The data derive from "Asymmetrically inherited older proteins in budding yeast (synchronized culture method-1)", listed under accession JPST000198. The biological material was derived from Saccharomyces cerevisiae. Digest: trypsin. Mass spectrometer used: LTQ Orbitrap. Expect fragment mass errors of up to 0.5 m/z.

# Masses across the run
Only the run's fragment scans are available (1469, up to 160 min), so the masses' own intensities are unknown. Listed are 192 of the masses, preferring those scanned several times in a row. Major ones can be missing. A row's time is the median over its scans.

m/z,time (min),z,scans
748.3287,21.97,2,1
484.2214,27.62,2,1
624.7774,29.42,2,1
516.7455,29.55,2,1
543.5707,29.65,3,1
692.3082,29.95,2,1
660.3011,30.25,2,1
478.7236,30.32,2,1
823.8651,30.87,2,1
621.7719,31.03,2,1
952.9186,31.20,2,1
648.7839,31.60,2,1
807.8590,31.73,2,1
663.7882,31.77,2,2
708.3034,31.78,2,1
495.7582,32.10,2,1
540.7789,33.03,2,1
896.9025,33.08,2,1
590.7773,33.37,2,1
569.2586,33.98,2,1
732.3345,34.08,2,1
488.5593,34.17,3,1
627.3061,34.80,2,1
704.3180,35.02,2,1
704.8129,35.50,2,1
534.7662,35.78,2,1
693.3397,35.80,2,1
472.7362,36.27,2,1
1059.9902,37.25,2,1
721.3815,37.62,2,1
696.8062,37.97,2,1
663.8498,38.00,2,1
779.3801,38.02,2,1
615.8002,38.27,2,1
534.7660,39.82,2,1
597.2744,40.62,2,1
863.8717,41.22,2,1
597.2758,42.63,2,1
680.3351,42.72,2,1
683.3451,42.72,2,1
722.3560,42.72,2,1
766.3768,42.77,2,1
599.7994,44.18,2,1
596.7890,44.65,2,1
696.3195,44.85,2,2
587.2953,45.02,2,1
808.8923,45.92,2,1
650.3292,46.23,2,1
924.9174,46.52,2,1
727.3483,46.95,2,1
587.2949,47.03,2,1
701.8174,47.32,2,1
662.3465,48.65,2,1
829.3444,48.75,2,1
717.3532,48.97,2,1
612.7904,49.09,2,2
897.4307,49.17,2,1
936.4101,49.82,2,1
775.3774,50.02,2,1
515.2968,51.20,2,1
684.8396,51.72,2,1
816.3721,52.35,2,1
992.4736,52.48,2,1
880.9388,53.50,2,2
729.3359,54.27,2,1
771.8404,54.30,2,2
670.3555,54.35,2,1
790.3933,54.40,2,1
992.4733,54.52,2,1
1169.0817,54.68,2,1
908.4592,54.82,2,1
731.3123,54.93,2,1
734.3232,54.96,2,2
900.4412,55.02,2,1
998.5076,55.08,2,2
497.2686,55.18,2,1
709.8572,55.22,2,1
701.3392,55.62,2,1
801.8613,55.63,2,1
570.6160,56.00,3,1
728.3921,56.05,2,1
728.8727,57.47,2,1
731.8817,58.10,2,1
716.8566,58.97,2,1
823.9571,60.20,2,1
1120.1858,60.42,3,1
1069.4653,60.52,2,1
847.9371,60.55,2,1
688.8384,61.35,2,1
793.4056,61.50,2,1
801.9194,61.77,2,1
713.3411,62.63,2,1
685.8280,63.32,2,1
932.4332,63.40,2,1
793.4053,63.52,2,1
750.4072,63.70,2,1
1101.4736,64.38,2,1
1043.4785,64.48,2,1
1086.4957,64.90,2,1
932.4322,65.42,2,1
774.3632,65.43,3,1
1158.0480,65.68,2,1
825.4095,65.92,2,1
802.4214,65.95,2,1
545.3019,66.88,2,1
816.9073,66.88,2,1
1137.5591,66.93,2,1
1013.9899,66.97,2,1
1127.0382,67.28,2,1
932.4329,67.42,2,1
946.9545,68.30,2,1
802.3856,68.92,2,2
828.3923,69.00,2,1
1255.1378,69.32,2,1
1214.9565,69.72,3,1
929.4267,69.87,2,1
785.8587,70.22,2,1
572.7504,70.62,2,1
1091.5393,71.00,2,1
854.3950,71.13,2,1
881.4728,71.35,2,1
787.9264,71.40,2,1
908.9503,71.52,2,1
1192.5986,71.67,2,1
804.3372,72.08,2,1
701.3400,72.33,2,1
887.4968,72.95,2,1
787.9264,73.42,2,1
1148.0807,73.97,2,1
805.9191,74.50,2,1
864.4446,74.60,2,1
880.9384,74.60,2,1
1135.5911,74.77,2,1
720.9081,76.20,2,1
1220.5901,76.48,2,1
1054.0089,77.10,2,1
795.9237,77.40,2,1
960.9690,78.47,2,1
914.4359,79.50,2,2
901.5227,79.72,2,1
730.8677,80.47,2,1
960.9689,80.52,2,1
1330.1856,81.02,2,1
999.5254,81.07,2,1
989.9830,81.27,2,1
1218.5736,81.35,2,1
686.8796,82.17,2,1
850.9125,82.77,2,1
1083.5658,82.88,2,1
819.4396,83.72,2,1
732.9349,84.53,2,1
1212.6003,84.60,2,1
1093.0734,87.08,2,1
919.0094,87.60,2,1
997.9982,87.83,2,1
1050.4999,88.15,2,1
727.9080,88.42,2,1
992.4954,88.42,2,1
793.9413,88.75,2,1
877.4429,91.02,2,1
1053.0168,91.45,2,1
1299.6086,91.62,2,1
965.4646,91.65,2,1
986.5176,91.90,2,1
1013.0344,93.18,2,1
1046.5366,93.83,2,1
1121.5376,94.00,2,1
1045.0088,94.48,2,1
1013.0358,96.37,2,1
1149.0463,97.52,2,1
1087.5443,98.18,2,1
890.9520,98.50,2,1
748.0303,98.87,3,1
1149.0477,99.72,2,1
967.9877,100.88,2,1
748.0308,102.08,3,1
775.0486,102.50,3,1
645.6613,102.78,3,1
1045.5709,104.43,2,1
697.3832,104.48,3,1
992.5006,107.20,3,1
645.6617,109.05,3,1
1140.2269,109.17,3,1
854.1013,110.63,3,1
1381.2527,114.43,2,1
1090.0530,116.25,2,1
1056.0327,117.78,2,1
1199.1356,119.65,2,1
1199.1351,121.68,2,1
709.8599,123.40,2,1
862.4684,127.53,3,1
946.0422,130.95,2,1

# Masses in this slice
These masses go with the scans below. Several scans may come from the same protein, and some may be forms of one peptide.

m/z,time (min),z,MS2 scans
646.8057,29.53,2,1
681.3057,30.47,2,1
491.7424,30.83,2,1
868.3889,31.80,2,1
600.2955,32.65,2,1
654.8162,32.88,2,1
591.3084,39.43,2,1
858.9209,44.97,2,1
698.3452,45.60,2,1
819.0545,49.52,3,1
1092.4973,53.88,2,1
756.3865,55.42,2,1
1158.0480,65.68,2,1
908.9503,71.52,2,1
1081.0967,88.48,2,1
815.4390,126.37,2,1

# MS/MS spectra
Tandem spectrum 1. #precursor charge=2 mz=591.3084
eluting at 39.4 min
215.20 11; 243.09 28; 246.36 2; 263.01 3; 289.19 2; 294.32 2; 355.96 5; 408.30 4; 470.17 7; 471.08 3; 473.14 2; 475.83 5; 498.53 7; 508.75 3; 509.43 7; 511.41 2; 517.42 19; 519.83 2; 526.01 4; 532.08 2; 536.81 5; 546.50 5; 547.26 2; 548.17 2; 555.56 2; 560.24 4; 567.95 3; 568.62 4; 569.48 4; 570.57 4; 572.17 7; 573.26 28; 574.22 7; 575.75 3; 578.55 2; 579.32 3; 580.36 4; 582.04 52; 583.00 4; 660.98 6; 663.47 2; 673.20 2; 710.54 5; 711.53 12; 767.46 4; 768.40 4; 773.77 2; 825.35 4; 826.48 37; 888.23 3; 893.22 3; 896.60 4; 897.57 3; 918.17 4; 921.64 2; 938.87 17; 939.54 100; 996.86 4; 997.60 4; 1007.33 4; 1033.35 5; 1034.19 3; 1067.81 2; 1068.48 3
Fragment ions:
y8 939.54
precursor-H2O²⁺ 582.04
y7 826.48
b2 243.09
y6 711.53
a2 215.20
y4 509.43
y3 408.30
y2 294.32
Likeliest peptide: IEIDDSTNLR[+6.0201] (99%)

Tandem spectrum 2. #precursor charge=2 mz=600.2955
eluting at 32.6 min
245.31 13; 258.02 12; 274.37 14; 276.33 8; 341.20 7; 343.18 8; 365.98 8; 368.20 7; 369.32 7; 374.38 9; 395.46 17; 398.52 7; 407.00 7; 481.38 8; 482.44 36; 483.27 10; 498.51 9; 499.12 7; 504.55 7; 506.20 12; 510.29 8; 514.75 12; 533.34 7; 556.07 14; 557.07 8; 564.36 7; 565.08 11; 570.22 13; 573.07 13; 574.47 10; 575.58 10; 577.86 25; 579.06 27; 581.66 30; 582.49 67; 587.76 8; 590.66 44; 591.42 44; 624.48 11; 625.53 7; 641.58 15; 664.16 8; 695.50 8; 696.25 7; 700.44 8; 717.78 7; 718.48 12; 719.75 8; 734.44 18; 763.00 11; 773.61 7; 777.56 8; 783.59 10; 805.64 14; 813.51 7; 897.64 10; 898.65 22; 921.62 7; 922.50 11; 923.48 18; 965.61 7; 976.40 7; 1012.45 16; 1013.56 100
Fragment ions:
y9 1013.56
y4 482.44
y5 581.66
y8 898.65
y3 395.46
b8 805.64
a3 274.37
b7 718.48
y4 isotope 483.27
y7 783.59
b7-H2O 700.44
y2-H2O 276.33
a8 777.56
Likeliest peptide: SVDDSDVSTLR[+6.0201] (99%)

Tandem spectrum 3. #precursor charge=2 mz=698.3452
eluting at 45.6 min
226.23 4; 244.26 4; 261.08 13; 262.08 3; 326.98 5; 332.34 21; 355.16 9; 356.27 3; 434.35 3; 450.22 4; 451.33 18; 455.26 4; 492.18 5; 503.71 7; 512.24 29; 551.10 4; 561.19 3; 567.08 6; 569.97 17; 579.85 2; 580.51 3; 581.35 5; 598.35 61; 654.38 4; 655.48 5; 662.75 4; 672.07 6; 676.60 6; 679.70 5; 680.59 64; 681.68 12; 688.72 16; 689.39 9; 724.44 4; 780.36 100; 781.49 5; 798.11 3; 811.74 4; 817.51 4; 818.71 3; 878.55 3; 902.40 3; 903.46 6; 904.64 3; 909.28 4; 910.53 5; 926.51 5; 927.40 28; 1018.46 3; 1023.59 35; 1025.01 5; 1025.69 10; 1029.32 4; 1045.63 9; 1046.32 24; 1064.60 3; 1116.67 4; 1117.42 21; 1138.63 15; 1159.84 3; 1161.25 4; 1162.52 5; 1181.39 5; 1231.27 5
Fragment ions:
b7-H2O 780.36
y5 598.35
y9 1023.59
y9²⁺ 512.24
b8-H2O 927.40
y4 451.33
y10²⁺ 569.97
y10 1138.63
b3-H2O 355.16
precursor-H2O²⁺ 689.39
y5-NH3 581.35
b7-H2O isotope 781.49
y8 926.51
y4-NH3 434.35
Likeliest peptide: EQDPDNVFLANK[+6.0201] (99%)

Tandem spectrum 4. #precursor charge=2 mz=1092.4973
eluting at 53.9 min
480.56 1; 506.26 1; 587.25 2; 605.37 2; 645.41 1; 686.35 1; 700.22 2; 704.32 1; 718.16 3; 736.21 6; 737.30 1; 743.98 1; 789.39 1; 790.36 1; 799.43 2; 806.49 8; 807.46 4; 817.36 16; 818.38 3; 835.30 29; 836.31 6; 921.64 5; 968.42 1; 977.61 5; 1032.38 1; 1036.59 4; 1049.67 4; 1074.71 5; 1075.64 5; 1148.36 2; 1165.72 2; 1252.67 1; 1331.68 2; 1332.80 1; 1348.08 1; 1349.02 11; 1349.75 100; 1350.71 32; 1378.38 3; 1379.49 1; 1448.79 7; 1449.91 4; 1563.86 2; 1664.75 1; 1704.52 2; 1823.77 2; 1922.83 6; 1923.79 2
Fragment ions:
y12 1349.75
y12 isotope 1350.71
b7 835.30
b7-H2O 817.36
y7 806.49
y13 1448.79
b6 736.21
b7 isotope 836.31
y17²⁺ 977.61
y8 921.64
y13 isotope 1449.91
y9 1036.59
b6-H2O 718.16
b7-H2O isotope 818.38
b12 1378.38
y14 1563.86
y12-H2O 1331.68
b12 isotope 1379.49
b6 isotope 737.30
Likeliest peptide: MVC[+57.0215]ETDVPSEDDPTQLVSR[+6.0201] (99%)

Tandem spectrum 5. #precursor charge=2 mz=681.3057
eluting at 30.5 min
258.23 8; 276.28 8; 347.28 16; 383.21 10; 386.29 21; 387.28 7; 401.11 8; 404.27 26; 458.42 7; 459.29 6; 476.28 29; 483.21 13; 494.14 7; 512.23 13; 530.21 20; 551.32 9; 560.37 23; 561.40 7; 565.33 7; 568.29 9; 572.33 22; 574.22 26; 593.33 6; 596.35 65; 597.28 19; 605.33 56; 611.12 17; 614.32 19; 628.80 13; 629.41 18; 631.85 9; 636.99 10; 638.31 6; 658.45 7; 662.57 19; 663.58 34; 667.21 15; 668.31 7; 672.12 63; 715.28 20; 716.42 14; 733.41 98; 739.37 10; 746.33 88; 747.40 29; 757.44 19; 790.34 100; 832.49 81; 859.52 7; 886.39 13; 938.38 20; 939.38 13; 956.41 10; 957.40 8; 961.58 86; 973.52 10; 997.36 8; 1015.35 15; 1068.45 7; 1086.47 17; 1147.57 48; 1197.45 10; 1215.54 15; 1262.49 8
Fragment ions:
precursor-H2O²⁺ 672.12
y10 1147.57
y10²⁺ 574.22
b4 386.29
b10 1086.47
b11 1215.54
b5 483.21
b11-H2O 1197.45
y6²⁺ 383.21
y2-H2O 258.23
y2 276.28
b10-H2O 1068.45
y10-H2O²⁺ 565.33
Likeliest peptide: DVGNPNM[+15.9949]GREEK (98%)

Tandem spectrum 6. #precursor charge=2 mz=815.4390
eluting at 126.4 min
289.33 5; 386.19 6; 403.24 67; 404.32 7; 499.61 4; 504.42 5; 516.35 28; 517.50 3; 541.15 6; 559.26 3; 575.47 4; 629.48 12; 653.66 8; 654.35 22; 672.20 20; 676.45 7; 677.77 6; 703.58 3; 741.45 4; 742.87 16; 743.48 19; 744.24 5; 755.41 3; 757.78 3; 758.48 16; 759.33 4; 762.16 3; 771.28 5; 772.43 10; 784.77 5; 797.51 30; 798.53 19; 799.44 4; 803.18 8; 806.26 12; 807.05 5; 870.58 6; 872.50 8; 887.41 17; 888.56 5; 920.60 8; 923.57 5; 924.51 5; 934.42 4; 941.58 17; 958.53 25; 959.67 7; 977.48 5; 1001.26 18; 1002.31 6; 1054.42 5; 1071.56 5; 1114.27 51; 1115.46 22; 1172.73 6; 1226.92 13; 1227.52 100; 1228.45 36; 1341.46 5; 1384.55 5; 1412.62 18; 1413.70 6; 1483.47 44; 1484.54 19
Fragment ions:
y9 1114.27
b12 1483.47
b4 516.35
y8 958.53
y9 isotope 1115.46
b5-H2O 654.35
b5 672.20
b12 isotope 1484.54
y8-NH3 941.58
y6 758.48
precursor-H2O²⁺ 806.26
b7 872.50
y8 isotope 959.67
y3-H2O 386.19
y6 isotope 759.33
y6-NH3 741.45
b4 isotope 517.50
Likeliest peptide: EEEQRLSKLLEQK (80%)

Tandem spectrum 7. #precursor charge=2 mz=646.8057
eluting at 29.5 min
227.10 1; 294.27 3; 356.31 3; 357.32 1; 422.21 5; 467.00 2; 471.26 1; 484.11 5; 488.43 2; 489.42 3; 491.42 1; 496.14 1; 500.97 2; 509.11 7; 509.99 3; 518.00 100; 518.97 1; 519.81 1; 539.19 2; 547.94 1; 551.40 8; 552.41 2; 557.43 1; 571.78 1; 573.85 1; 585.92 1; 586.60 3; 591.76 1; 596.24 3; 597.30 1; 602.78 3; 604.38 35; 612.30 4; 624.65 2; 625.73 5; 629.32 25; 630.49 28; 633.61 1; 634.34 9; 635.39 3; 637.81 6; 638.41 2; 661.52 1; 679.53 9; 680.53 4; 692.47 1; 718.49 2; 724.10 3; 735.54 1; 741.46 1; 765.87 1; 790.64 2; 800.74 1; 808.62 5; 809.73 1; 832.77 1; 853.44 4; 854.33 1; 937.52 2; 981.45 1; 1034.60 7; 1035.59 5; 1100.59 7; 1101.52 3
Fragment ions:
y8²⁺ 518.00
y5 679.53
y4 551.40
y8 1034.60
y3 422.21
y6 808.62
y8 isotope 1035.59
y5 isotope 680.53
b7-H2O 853.44
y2 294.27
b3 356.31
b5-H2O 596.24
y7 937.52
y4 isotope 552.41
b5-H2O isotope 597.30
y6 isotope 809.73
Likeliest peptide: EEPEEQEQLR[+6.0201] (99%)

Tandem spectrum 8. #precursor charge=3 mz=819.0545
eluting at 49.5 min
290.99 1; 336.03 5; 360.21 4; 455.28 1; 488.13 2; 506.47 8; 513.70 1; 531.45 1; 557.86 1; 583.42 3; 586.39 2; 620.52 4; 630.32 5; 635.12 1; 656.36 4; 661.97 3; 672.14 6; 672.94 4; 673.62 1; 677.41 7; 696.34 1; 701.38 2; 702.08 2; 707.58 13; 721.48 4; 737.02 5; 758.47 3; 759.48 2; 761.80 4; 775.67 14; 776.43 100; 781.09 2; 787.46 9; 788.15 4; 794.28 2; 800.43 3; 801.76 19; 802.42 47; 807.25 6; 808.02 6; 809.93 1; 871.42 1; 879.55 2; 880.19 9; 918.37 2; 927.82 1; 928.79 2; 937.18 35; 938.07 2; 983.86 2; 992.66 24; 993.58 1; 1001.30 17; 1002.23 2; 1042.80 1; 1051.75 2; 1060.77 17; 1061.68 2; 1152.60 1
Fragment ions:
y22³⁺ 776.43
y18²⁺ 937.18
y19-H2O²⁺ 992.66
y15²⁺ 801.76
y19²⁺ 1001.30
b20-H2O²⁺ 1060.77
y17²⁺ 880.19
b5 583.42
Likeliest peptide: EPLNEISAGELNERNENGNGGNK (90%)

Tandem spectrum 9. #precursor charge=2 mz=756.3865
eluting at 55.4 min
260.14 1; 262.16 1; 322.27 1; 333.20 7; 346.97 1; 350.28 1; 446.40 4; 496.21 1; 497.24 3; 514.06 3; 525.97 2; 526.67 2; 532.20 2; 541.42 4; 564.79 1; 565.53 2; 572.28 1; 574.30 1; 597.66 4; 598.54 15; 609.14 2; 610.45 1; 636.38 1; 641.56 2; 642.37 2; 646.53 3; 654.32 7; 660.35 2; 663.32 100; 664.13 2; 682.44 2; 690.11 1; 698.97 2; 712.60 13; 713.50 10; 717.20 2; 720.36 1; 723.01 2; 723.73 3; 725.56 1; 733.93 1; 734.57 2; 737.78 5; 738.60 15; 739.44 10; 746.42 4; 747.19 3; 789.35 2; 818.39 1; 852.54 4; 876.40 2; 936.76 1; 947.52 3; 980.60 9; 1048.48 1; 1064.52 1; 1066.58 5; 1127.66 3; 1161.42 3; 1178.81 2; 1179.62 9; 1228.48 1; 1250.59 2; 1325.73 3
Fragment ions:
y12²⁺ 663.32
y9 980.60
y8 852.54
y12 1325.73
y10 1127.66
b9 947.52
y5 565.53
y13²⁺ 698.97
b8 876.40
Likeliest peptide: DAPTFQESALIADK[+6.0201] (99%)

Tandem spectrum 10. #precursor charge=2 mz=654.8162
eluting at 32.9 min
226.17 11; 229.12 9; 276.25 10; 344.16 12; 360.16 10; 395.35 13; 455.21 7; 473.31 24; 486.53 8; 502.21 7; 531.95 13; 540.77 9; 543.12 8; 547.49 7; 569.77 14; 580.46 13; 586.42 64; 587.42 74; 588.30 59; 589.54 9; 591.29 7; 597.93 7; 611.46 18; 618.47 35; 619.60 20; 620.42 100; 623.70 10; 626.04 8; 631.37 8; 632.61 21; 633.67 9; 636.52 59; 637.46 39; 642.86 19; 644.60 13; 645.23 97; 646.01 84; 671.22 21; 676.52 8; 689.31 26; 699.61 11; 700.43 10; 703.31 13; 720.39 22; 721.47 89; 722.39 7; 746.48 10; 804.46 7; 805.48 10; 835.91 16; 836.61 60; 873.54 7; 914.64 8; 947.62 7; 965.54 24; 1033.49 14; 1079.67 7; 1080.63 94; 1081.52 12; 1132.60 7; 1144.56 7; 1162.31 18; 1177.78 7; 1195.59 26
Fragment ions:
y5 620.42
y9 1080.63
y6 721.47
y7 836.61
b6 689.31
y10 1195.59
b4 473.31
y8 965.54
b6-H2O 671.22
y9-H2O²⁺ 531.95
y3 395.35
b3 344.16
y9 isotope 1081.52
y9²⁺ 540.77
b2 229.12
y8-H2O 947.62
y6 isotope 722.39
b4-H2O 455.21
Likeliest peptide: IDDEDTPQLEK[+6.0201] (99%)

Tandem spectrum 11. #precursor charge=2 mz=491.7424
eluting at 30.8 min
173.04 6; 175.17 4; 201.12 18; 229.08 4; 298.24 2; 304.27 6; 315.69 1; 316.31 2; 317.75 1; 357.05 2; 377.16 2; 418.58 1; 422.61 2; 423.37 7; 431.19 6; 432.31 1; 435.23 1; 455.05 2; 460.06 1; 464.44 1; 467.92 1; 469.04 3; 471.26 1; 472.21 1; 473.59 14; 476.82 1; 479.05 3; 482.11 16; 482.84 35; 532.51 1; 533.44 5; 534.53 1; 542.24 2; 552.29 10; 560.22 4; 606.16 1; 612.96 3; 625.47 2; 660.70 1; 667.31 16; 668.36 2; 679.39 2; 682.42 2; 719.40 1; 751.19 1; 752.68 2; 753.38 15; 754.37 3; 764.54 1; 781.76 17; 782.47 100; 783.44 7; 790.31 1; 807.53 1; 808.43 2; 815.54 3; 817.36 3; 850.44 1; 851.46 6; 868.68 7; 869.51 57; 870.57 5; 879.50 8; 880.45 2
Fragment ions:
y6 782.47
y7 869.51
precursor-H2O²⁺ 482.84
b2 201.12
y5 667.31
y4 552.29
y3 423.37
y6 isotope 783.44
b4 431.19
a2 173.04
y7-H2O 851.46
y7 isotope 870.57
b5 560.22
b5-H2O 542.24
b3-H2O 298.24
y5 isotope 668.36
b4 isotope 432.31
Likeliest peptide: ISDDELER[+6.0201] (99%)

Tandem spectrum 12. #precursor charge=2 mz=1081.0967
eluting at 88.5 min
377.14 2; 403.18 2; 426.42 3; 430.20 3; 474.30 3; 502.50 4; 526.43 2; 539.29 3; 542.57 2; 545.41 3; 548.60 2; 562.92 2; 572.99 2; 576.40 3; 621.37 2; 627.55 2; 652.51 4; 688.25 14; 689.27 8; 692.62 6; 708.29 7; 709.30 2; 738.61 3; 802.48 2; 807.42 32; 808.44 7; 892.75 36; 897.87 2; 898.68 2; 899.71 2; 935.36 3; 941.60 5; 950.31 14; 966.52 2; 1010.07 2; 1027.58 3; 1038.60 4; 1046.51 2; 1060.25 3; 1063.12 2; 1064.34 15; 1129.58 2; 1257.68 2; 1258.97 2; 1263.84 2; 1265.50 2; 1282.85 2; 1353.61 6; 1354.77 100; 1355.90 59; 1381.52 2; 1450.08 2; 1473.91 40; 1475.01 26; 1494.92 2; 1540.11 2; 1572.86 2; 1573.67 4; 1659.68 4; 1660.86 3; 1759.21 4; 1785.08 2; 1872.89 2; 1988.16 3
Fragment ions:
b14-NH3 1354.77
b14-NH3 isotope 1355.90
y8-H2O 941.60
y5 652.51
b17 1759.21
b4 474.30
y4 539.29
b13 1258.97
Likeliest peptide: EC[+57.0215]ALISKTAGGIGLHIHNIR isolated at M+1 (90%)

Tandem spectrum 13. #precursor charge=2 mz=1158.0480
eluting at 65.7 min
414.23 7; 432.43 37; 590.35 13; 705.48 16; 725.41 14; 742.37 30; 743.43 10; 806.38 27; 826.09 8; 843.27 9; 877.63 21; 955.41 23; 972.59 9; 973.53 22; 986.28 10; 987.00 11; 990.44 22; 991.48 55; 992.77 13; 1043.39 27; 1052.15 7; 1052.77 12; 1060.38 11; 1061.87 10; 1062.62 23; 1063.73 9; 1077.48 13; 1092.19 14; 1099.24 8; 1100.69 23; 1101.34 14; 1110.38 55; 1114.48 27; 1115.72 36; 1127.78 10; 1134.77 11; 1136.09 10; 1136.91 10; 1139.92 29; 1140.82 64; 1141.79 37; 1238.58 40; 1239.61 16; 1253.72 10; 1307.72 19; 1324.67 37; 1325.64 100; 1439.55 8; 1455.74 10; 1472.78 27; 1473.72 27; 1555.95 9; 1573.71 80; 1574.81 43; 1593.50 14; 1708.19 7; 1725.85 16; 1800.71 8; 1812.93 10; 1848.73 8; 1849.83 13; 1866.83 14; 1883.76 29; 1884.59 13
Fragment ions:
y14 1325.64
y16 1573.71
y16 isotope 1574.81
y13 1238.58
b7 742.37
y15 isotope 1473.72
y15 1472.78
y22²⁺ 1100.69
b9-NH3 973.53
b9 990.44
y14-H2O 1307.72
y13 isotope 1239.61
b7-NH3 725.41
a19 1849.83
b10 1077.48
b10-NH3 1060.38
y15-NH3 1455.74
b7 isotope 743.43
b8 843.27
y18 1800.71
y21²⁺ 1052.15
Likeliest peptide: DPMGNNITFSGLANATDSAPTSK[+6.0201] (90%)

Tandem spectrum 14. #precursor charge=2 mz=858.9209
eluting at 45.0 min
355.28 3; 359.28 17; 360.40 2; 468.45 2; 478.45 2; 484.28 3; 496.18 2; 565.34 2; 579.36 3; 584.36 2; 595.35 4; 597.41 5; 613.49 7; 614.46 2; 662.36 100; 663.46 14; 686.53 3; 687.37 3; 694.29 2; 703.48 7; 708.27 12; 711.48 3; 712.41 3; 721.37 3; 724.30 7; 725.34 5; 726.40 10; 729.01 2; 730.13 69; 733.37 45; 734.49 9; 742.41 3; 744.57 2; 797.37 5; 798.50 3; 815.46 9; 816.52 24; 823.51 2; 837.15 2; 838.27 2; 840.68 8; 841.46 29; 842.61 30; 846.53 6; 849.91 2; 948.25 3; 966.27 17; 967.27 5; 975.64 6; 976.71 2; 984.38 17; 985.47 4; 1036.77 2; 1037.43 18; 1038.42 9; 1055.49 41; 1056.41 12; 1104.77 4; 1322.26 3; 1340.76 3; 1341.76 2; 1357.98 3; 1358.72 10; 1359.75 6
Fragment ions:
y6 662.36
y13²⁺ 730.13
y7 733.37
b9 1055.49
b9-H2O 1037.43
b8 984.38
b8-H2O 966.27
y6 isotope 663.46
b9 isotope 1056.41
y7 isotope 734.49
b6-H2O 724.30
y8 846.53
y9 975.64
b8-H2O isotope 967.27
b8 isotope 985.47
b5-H2O 595.35
b6 742.41
y4 478.45
y9 isotope 976.71
y5 565.34
Likeliest peptide: EEPEQEEIAPSLPSR[+6.0201] (99%)

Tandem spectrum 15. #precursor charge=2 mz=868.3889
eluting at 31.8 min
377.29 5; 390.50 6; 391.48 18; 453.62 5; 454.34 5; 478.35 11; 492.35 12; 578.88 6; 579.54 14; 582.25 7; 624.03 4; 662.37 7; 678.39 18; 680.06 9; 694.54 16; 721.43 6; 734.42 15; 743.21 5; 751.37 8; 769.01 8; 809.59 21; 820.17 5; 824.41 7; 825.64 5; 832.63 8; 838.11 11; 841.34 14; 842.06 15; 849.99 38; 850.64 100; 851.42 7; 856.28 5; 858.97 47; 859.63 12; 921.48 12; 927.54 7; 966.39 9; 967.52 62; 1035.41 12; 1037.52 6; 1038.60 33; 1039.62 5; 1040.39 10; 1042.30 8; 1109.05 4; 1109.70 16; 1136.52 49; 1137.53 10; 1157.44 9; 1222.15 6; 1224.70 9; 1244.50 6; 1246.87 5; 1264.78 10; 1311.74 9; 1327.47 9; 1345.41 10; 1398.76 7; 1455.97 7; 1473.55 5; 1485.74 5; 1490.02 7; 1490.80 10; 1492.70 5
Fragment ions:
y9 967.52
precursor-H2O²⁺ 858.97
y10 1038.60
y7 809.59
y3 391.48
y6 694.54
y11 1109.70
y5 579.54
y4 492.35
b14 1345.41
b12 1157.44
y13 1311.74
y12 1224.70
b8-H2O 751.37
b11 1042.30
b10 927.54
y14 1398.76
b13 1244.50
b9 856.28
y15 1485.74
y10 isotope 1039.62
Likeliest peptide: YSSSSDAASADDSTPLR[+6.0201] (99%)

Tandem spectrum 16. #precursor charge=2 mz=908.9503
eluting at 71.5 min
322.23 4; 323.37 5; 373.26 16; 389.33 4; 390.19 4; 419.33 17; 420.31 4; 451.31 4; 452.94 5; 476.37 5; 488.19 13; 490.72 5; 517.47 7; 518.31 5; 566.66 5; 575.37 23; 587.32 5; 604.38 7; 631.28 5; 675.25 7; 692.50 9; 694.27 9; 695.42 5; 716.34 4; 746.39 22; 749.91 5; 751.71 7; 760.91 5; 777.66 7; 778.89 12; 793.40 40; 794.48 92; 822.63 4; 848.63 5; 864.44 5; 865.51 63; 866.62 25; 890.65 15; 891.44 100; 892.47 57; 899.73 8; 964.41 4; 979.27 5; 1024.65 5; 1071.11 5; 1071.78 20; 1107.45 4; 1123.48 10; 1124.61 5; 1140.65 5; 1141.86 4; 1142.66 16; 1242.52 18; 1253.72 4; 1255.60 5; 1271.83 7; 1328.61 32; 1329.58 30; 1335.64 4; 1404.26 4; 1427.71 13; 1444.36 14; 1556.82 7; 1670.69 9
Fragment ions:
b8-H2O or y8-NH3 891.44
y7 793.40
y12 1328.61
y12 isotope 1329.58
b7 746.39
y10 1142.66
y13 1427.71
y14²⁺ 778.89
b10 1123.48
y6 694.27
y14 1556.82
b6 675.25
y6 isotope 695.42
y4-H2O 476.37
y11-H2O 1253.72
b3 390.19
Likeliest peptide: FIEVGEAYDVLSDPEK[+6.0201] (99%)

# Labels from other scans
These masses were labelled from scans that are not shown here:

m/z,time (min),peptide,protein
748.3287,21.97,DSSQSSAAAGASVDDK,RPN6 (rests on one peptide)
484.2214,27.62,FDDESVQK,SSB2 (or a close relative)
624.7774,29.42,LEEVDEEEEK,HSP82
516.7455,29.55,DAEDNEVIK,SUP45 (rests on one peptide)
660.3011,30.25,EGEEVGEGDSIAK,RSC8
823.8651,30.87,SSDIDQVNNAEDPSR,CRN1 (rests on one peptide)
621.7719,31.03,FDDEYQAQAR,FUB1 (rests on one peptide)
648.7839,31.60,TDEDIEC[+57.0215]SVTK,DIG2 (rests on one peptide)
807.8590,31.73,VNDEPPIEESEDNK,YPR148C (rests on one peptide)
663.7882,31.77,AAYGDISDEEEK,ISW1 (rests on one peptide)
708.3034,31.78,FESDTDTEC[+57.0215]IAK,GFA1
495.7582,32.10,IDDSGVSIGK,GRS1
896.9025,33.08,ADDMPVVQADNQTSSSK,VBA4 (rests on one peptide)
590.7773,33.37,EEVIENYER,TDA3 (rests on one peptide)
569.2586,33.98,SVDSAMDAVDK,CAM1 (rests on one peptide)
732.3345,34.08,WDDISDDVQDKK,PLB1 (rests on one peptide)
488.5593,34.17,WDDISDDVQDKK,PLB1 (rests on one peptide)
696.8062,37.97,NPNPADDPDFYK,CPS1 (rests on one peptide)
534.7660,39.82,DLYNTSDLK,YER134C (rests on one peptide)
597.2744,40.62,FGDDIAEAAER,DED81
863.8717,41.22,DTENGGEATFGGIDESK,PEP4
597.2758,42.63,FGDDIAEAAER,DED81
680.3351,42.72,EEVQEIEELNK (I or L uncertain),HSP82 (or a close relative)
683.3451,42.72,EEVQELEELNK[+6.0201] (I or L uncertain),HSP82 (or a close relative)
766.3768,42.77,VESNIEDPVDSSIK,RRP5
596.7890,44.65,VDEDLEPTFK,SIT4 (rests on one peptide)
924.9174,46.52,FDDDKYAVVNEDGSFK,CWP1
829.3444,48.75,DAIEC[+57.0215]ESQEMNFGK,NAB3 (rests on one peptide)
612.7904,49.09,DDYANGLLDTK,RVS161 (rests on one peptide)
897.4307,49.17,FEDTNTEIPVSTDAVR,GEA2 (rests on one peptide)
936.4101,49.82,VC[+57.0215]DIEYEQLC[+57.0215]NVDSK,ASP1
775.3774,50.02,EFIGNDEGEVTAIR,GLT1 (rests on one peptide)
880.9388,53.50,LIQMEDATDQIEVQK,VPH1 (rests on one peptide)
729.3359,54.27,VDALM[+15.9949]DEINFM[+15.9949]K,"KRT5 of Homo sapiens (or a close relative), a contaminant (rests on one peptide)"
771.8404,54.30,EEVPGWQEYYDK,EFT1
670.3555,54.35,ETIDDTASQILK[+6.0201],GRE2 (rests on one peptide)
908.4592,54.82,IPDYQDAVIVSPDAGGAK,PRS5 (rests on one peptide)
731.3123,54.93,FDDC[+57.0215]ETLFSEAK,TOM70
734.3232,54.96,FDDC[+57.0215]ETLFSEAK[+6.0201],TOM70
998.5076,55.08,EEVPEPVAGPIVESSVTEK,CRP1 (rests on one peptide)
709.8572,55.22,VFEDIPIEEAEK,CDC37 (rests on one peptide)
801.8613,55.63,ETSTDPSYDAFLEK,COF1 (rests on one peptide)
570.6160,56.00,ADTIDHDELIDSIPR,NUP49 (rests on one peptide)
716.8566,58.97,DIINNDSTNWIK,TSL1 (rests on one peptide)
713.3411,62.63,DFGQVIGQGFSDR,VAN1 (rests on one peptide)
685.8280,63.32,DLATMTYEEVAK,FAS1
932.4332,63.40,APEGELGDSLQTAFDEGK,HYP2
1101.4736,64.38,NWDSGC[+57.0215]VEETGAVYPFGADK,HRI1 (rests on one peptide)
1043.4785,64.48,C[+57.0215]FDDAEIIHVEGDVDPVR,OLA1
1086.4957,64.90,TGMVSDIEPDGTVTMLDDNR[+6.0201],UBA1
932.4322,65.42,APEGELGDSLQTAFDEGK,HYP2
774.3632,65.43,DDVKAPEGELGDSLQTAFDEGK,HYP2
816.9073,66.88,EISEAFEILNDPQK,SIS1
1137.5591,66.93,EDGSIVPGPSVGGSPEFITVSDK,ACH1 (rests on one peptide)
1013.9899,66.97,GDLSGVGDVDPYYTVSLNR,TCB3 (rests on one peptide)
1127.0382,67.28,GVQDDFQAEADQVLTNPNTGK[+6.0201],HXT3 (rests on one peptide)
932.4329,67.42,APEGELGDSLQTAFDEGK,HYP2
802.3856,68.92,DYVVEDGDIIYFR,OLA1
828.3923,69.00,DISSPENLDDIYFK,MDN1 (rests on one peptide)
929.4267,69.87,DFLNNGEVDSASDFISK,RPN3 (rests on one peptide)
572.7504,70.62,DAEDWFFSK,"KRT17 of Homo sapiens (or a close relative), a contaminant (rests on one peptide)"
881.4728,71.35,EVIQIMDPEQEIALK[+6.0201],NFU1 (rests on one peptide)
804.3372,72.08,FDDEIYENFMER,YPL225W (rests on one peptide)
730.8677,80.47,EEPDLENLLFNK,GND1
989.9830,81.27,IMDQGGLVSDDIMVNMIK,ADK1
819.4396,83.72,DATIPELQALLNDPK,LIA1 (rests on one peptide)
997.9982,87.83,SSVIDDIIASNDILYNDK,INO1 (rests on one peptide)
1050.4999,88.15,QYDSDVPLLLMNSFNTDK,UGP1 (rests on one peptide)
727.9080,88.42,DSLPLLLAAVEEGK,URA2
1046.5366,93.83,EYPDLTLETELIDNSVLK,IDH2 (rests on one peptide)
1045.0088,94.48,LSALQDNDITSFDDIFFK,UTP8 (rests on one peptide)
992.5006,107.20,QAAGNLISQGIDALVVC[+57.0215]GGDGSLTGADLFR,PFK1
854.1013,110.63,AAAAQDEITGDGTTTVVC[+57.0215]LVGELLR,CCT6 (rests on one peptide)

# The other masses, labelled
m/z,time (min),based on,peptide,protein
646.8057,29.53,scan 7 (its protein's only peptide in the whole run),EEPEEQEQLR[+6.0201],EDE1 (rests on one peptide)
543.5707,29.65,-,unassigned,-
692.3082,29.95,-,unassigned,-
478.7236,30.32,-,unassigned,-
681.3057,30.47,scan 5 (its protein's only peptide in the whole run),DVGNPNM[+15.9949]GREEK,SLN1 (rests on one peptide)
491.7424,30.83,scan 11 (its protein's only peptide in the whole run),ISDDELER[+6.0201],RPB4 (rests on one peptide)
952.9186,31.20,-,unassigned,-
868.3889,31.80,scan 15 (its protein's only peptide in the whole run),YSSSSDAASADDSTPLR[+6.0201],MNN2 (rests on one peptide)
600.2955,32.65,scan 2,SVDDSDVSTLR[+6.0201],GDE1
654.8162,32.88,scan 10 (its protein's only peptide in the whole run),IDDEDTPQLEK[+6.0201],POL3 (rests on one peptide)
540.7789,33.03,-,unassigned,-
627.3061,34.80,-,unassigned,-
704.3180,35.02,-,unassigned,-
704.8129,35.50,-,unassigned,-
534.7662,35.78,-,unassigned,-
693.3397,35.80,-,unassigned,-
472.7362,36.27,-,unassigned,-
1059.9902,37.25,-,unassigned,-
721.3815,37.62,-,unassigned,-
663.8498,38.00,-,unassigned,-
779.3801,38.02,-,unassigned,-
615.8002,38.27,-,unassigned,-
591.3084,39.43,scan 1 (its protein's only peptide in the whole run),IEIDDSTNLR[+6.0201],EMI2 (rests on one peptide)
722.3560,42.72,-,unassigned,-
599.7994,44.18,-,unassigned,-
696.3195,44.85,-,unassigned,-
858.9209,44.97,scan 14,EEPEQEEIAPSLPSR[+6.0201],ABP1
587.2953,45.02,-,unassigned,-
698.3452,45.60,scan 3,EQDPDNVFLANK[+6.0201],ALO1
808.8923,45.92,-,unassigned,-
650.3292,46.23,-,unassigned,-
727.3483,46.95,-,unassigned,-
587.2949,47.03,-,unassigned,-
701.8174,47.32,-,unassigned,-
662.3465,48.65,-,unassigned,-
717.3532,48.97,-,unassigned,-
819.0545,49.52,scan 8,EPLNEISAGELNERNENGNGGNK,GDE1
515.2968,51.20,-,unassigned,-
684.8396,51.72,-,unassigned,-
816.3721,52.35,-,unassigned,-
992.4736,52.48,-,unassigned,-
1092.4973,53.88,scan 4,MVC[+57.0215]ETDVPSEDDPTQLVSR[+6.0201],RPO21
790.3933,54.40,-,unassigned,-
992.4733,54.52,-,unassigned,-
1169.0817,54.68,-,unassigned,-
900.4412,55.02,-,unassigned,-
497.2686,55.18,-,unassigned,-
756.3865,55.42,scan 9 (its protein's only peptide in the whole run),DAPTFQESALIADK[+6.0201],ATP3 (rests on one peptide)
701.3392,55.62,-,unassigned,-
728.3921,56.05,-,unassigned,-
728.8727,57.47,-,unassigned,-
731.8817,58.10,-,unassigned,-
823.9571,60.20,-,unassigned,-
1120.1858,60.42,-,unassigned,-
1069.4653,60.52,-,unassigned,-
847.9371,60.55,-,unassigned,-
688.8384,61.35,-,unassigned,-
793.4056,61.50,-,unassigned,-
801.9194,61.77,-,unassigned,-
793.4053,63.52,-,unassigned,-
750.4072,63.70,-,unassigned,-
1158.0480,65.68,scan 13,DPMGNNITFSGLANATDSAPTSK[+6.0201],PFK1
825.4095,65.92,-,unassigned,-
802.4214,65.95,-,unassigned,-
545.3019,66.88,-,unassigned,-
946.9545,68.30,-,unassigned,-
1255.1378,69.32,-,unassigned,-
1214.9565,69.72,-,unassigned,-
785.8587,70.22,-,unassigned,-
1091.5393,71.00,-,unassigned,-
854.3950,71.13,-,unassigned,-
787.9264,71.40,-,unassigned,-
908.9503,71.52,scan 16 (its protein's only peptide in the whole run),FIEVGEAYDVLSDPEK[+6.0201],SCJ1 (rests on one peptide)
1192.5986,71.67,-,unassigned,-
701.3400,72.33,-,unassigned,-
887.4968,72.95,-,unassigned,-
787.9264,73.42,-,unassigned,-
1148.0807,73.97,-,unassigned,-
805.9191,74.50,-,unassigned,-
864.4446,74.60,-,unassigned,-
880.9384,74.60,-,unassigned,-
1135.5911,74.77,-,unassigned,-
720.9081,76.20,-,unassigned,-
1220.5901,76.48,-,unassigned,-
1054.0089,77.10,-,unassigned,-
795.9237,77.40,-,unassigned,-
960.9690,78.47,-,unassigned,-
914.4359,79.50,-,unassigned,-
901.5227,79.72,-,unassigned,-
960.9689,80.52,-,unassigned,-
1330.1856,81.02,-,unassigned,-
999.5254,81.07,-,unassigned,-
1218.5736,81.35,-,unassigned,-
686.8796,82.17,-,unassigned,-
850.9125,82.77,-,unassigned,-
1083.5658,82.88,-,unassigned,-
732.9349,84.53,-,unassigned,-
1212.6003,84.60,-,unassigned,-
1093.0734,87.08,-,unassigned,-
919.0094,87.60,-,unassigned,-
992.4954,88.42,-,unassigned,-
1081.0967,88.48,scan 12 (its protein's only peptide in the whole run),EC[+57.0215]ALISKTAGGIGLHIHNIR isolated at M+1,RNR1 (rests on one peptide)
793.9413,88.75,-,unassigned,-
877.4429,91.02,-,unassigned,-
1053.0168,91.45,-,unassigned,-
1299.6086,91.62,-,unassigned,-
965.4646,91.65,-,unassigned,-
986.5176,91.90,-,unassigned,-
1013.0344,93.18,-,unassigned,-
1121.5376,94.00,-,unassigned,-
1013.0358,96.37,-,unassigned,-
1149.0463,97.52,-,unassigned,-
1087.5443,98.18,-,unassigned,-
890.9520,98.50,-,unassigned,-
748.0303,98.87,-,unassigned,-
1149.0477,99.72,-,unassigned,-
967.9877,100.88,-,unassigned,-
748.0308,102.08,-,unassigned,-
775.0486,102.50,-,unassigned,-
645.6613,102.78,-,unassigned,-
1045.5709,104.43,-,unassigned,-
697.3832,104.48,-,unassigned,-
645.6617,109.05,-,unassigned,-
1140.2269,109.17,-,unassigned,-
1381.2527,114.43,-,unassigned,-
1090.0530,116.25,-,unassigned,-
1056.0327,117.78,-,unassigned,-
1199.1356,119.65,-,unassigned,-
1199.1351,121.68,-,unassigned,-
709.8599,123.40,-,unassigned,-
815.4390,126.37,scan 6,EEEQRLSKLLEQK (uncertain),"BFR1, if the peptide is right"
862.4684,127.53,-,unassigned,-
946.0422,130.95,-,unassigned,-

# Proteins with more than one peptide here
- Scans 2 and 8: 2 peptides of Glycerophosphocholine phosphodiesterase GDE1 (GDE1, Q02979). These scans cover residues 647-669 and 983-993 of its 1223 residues.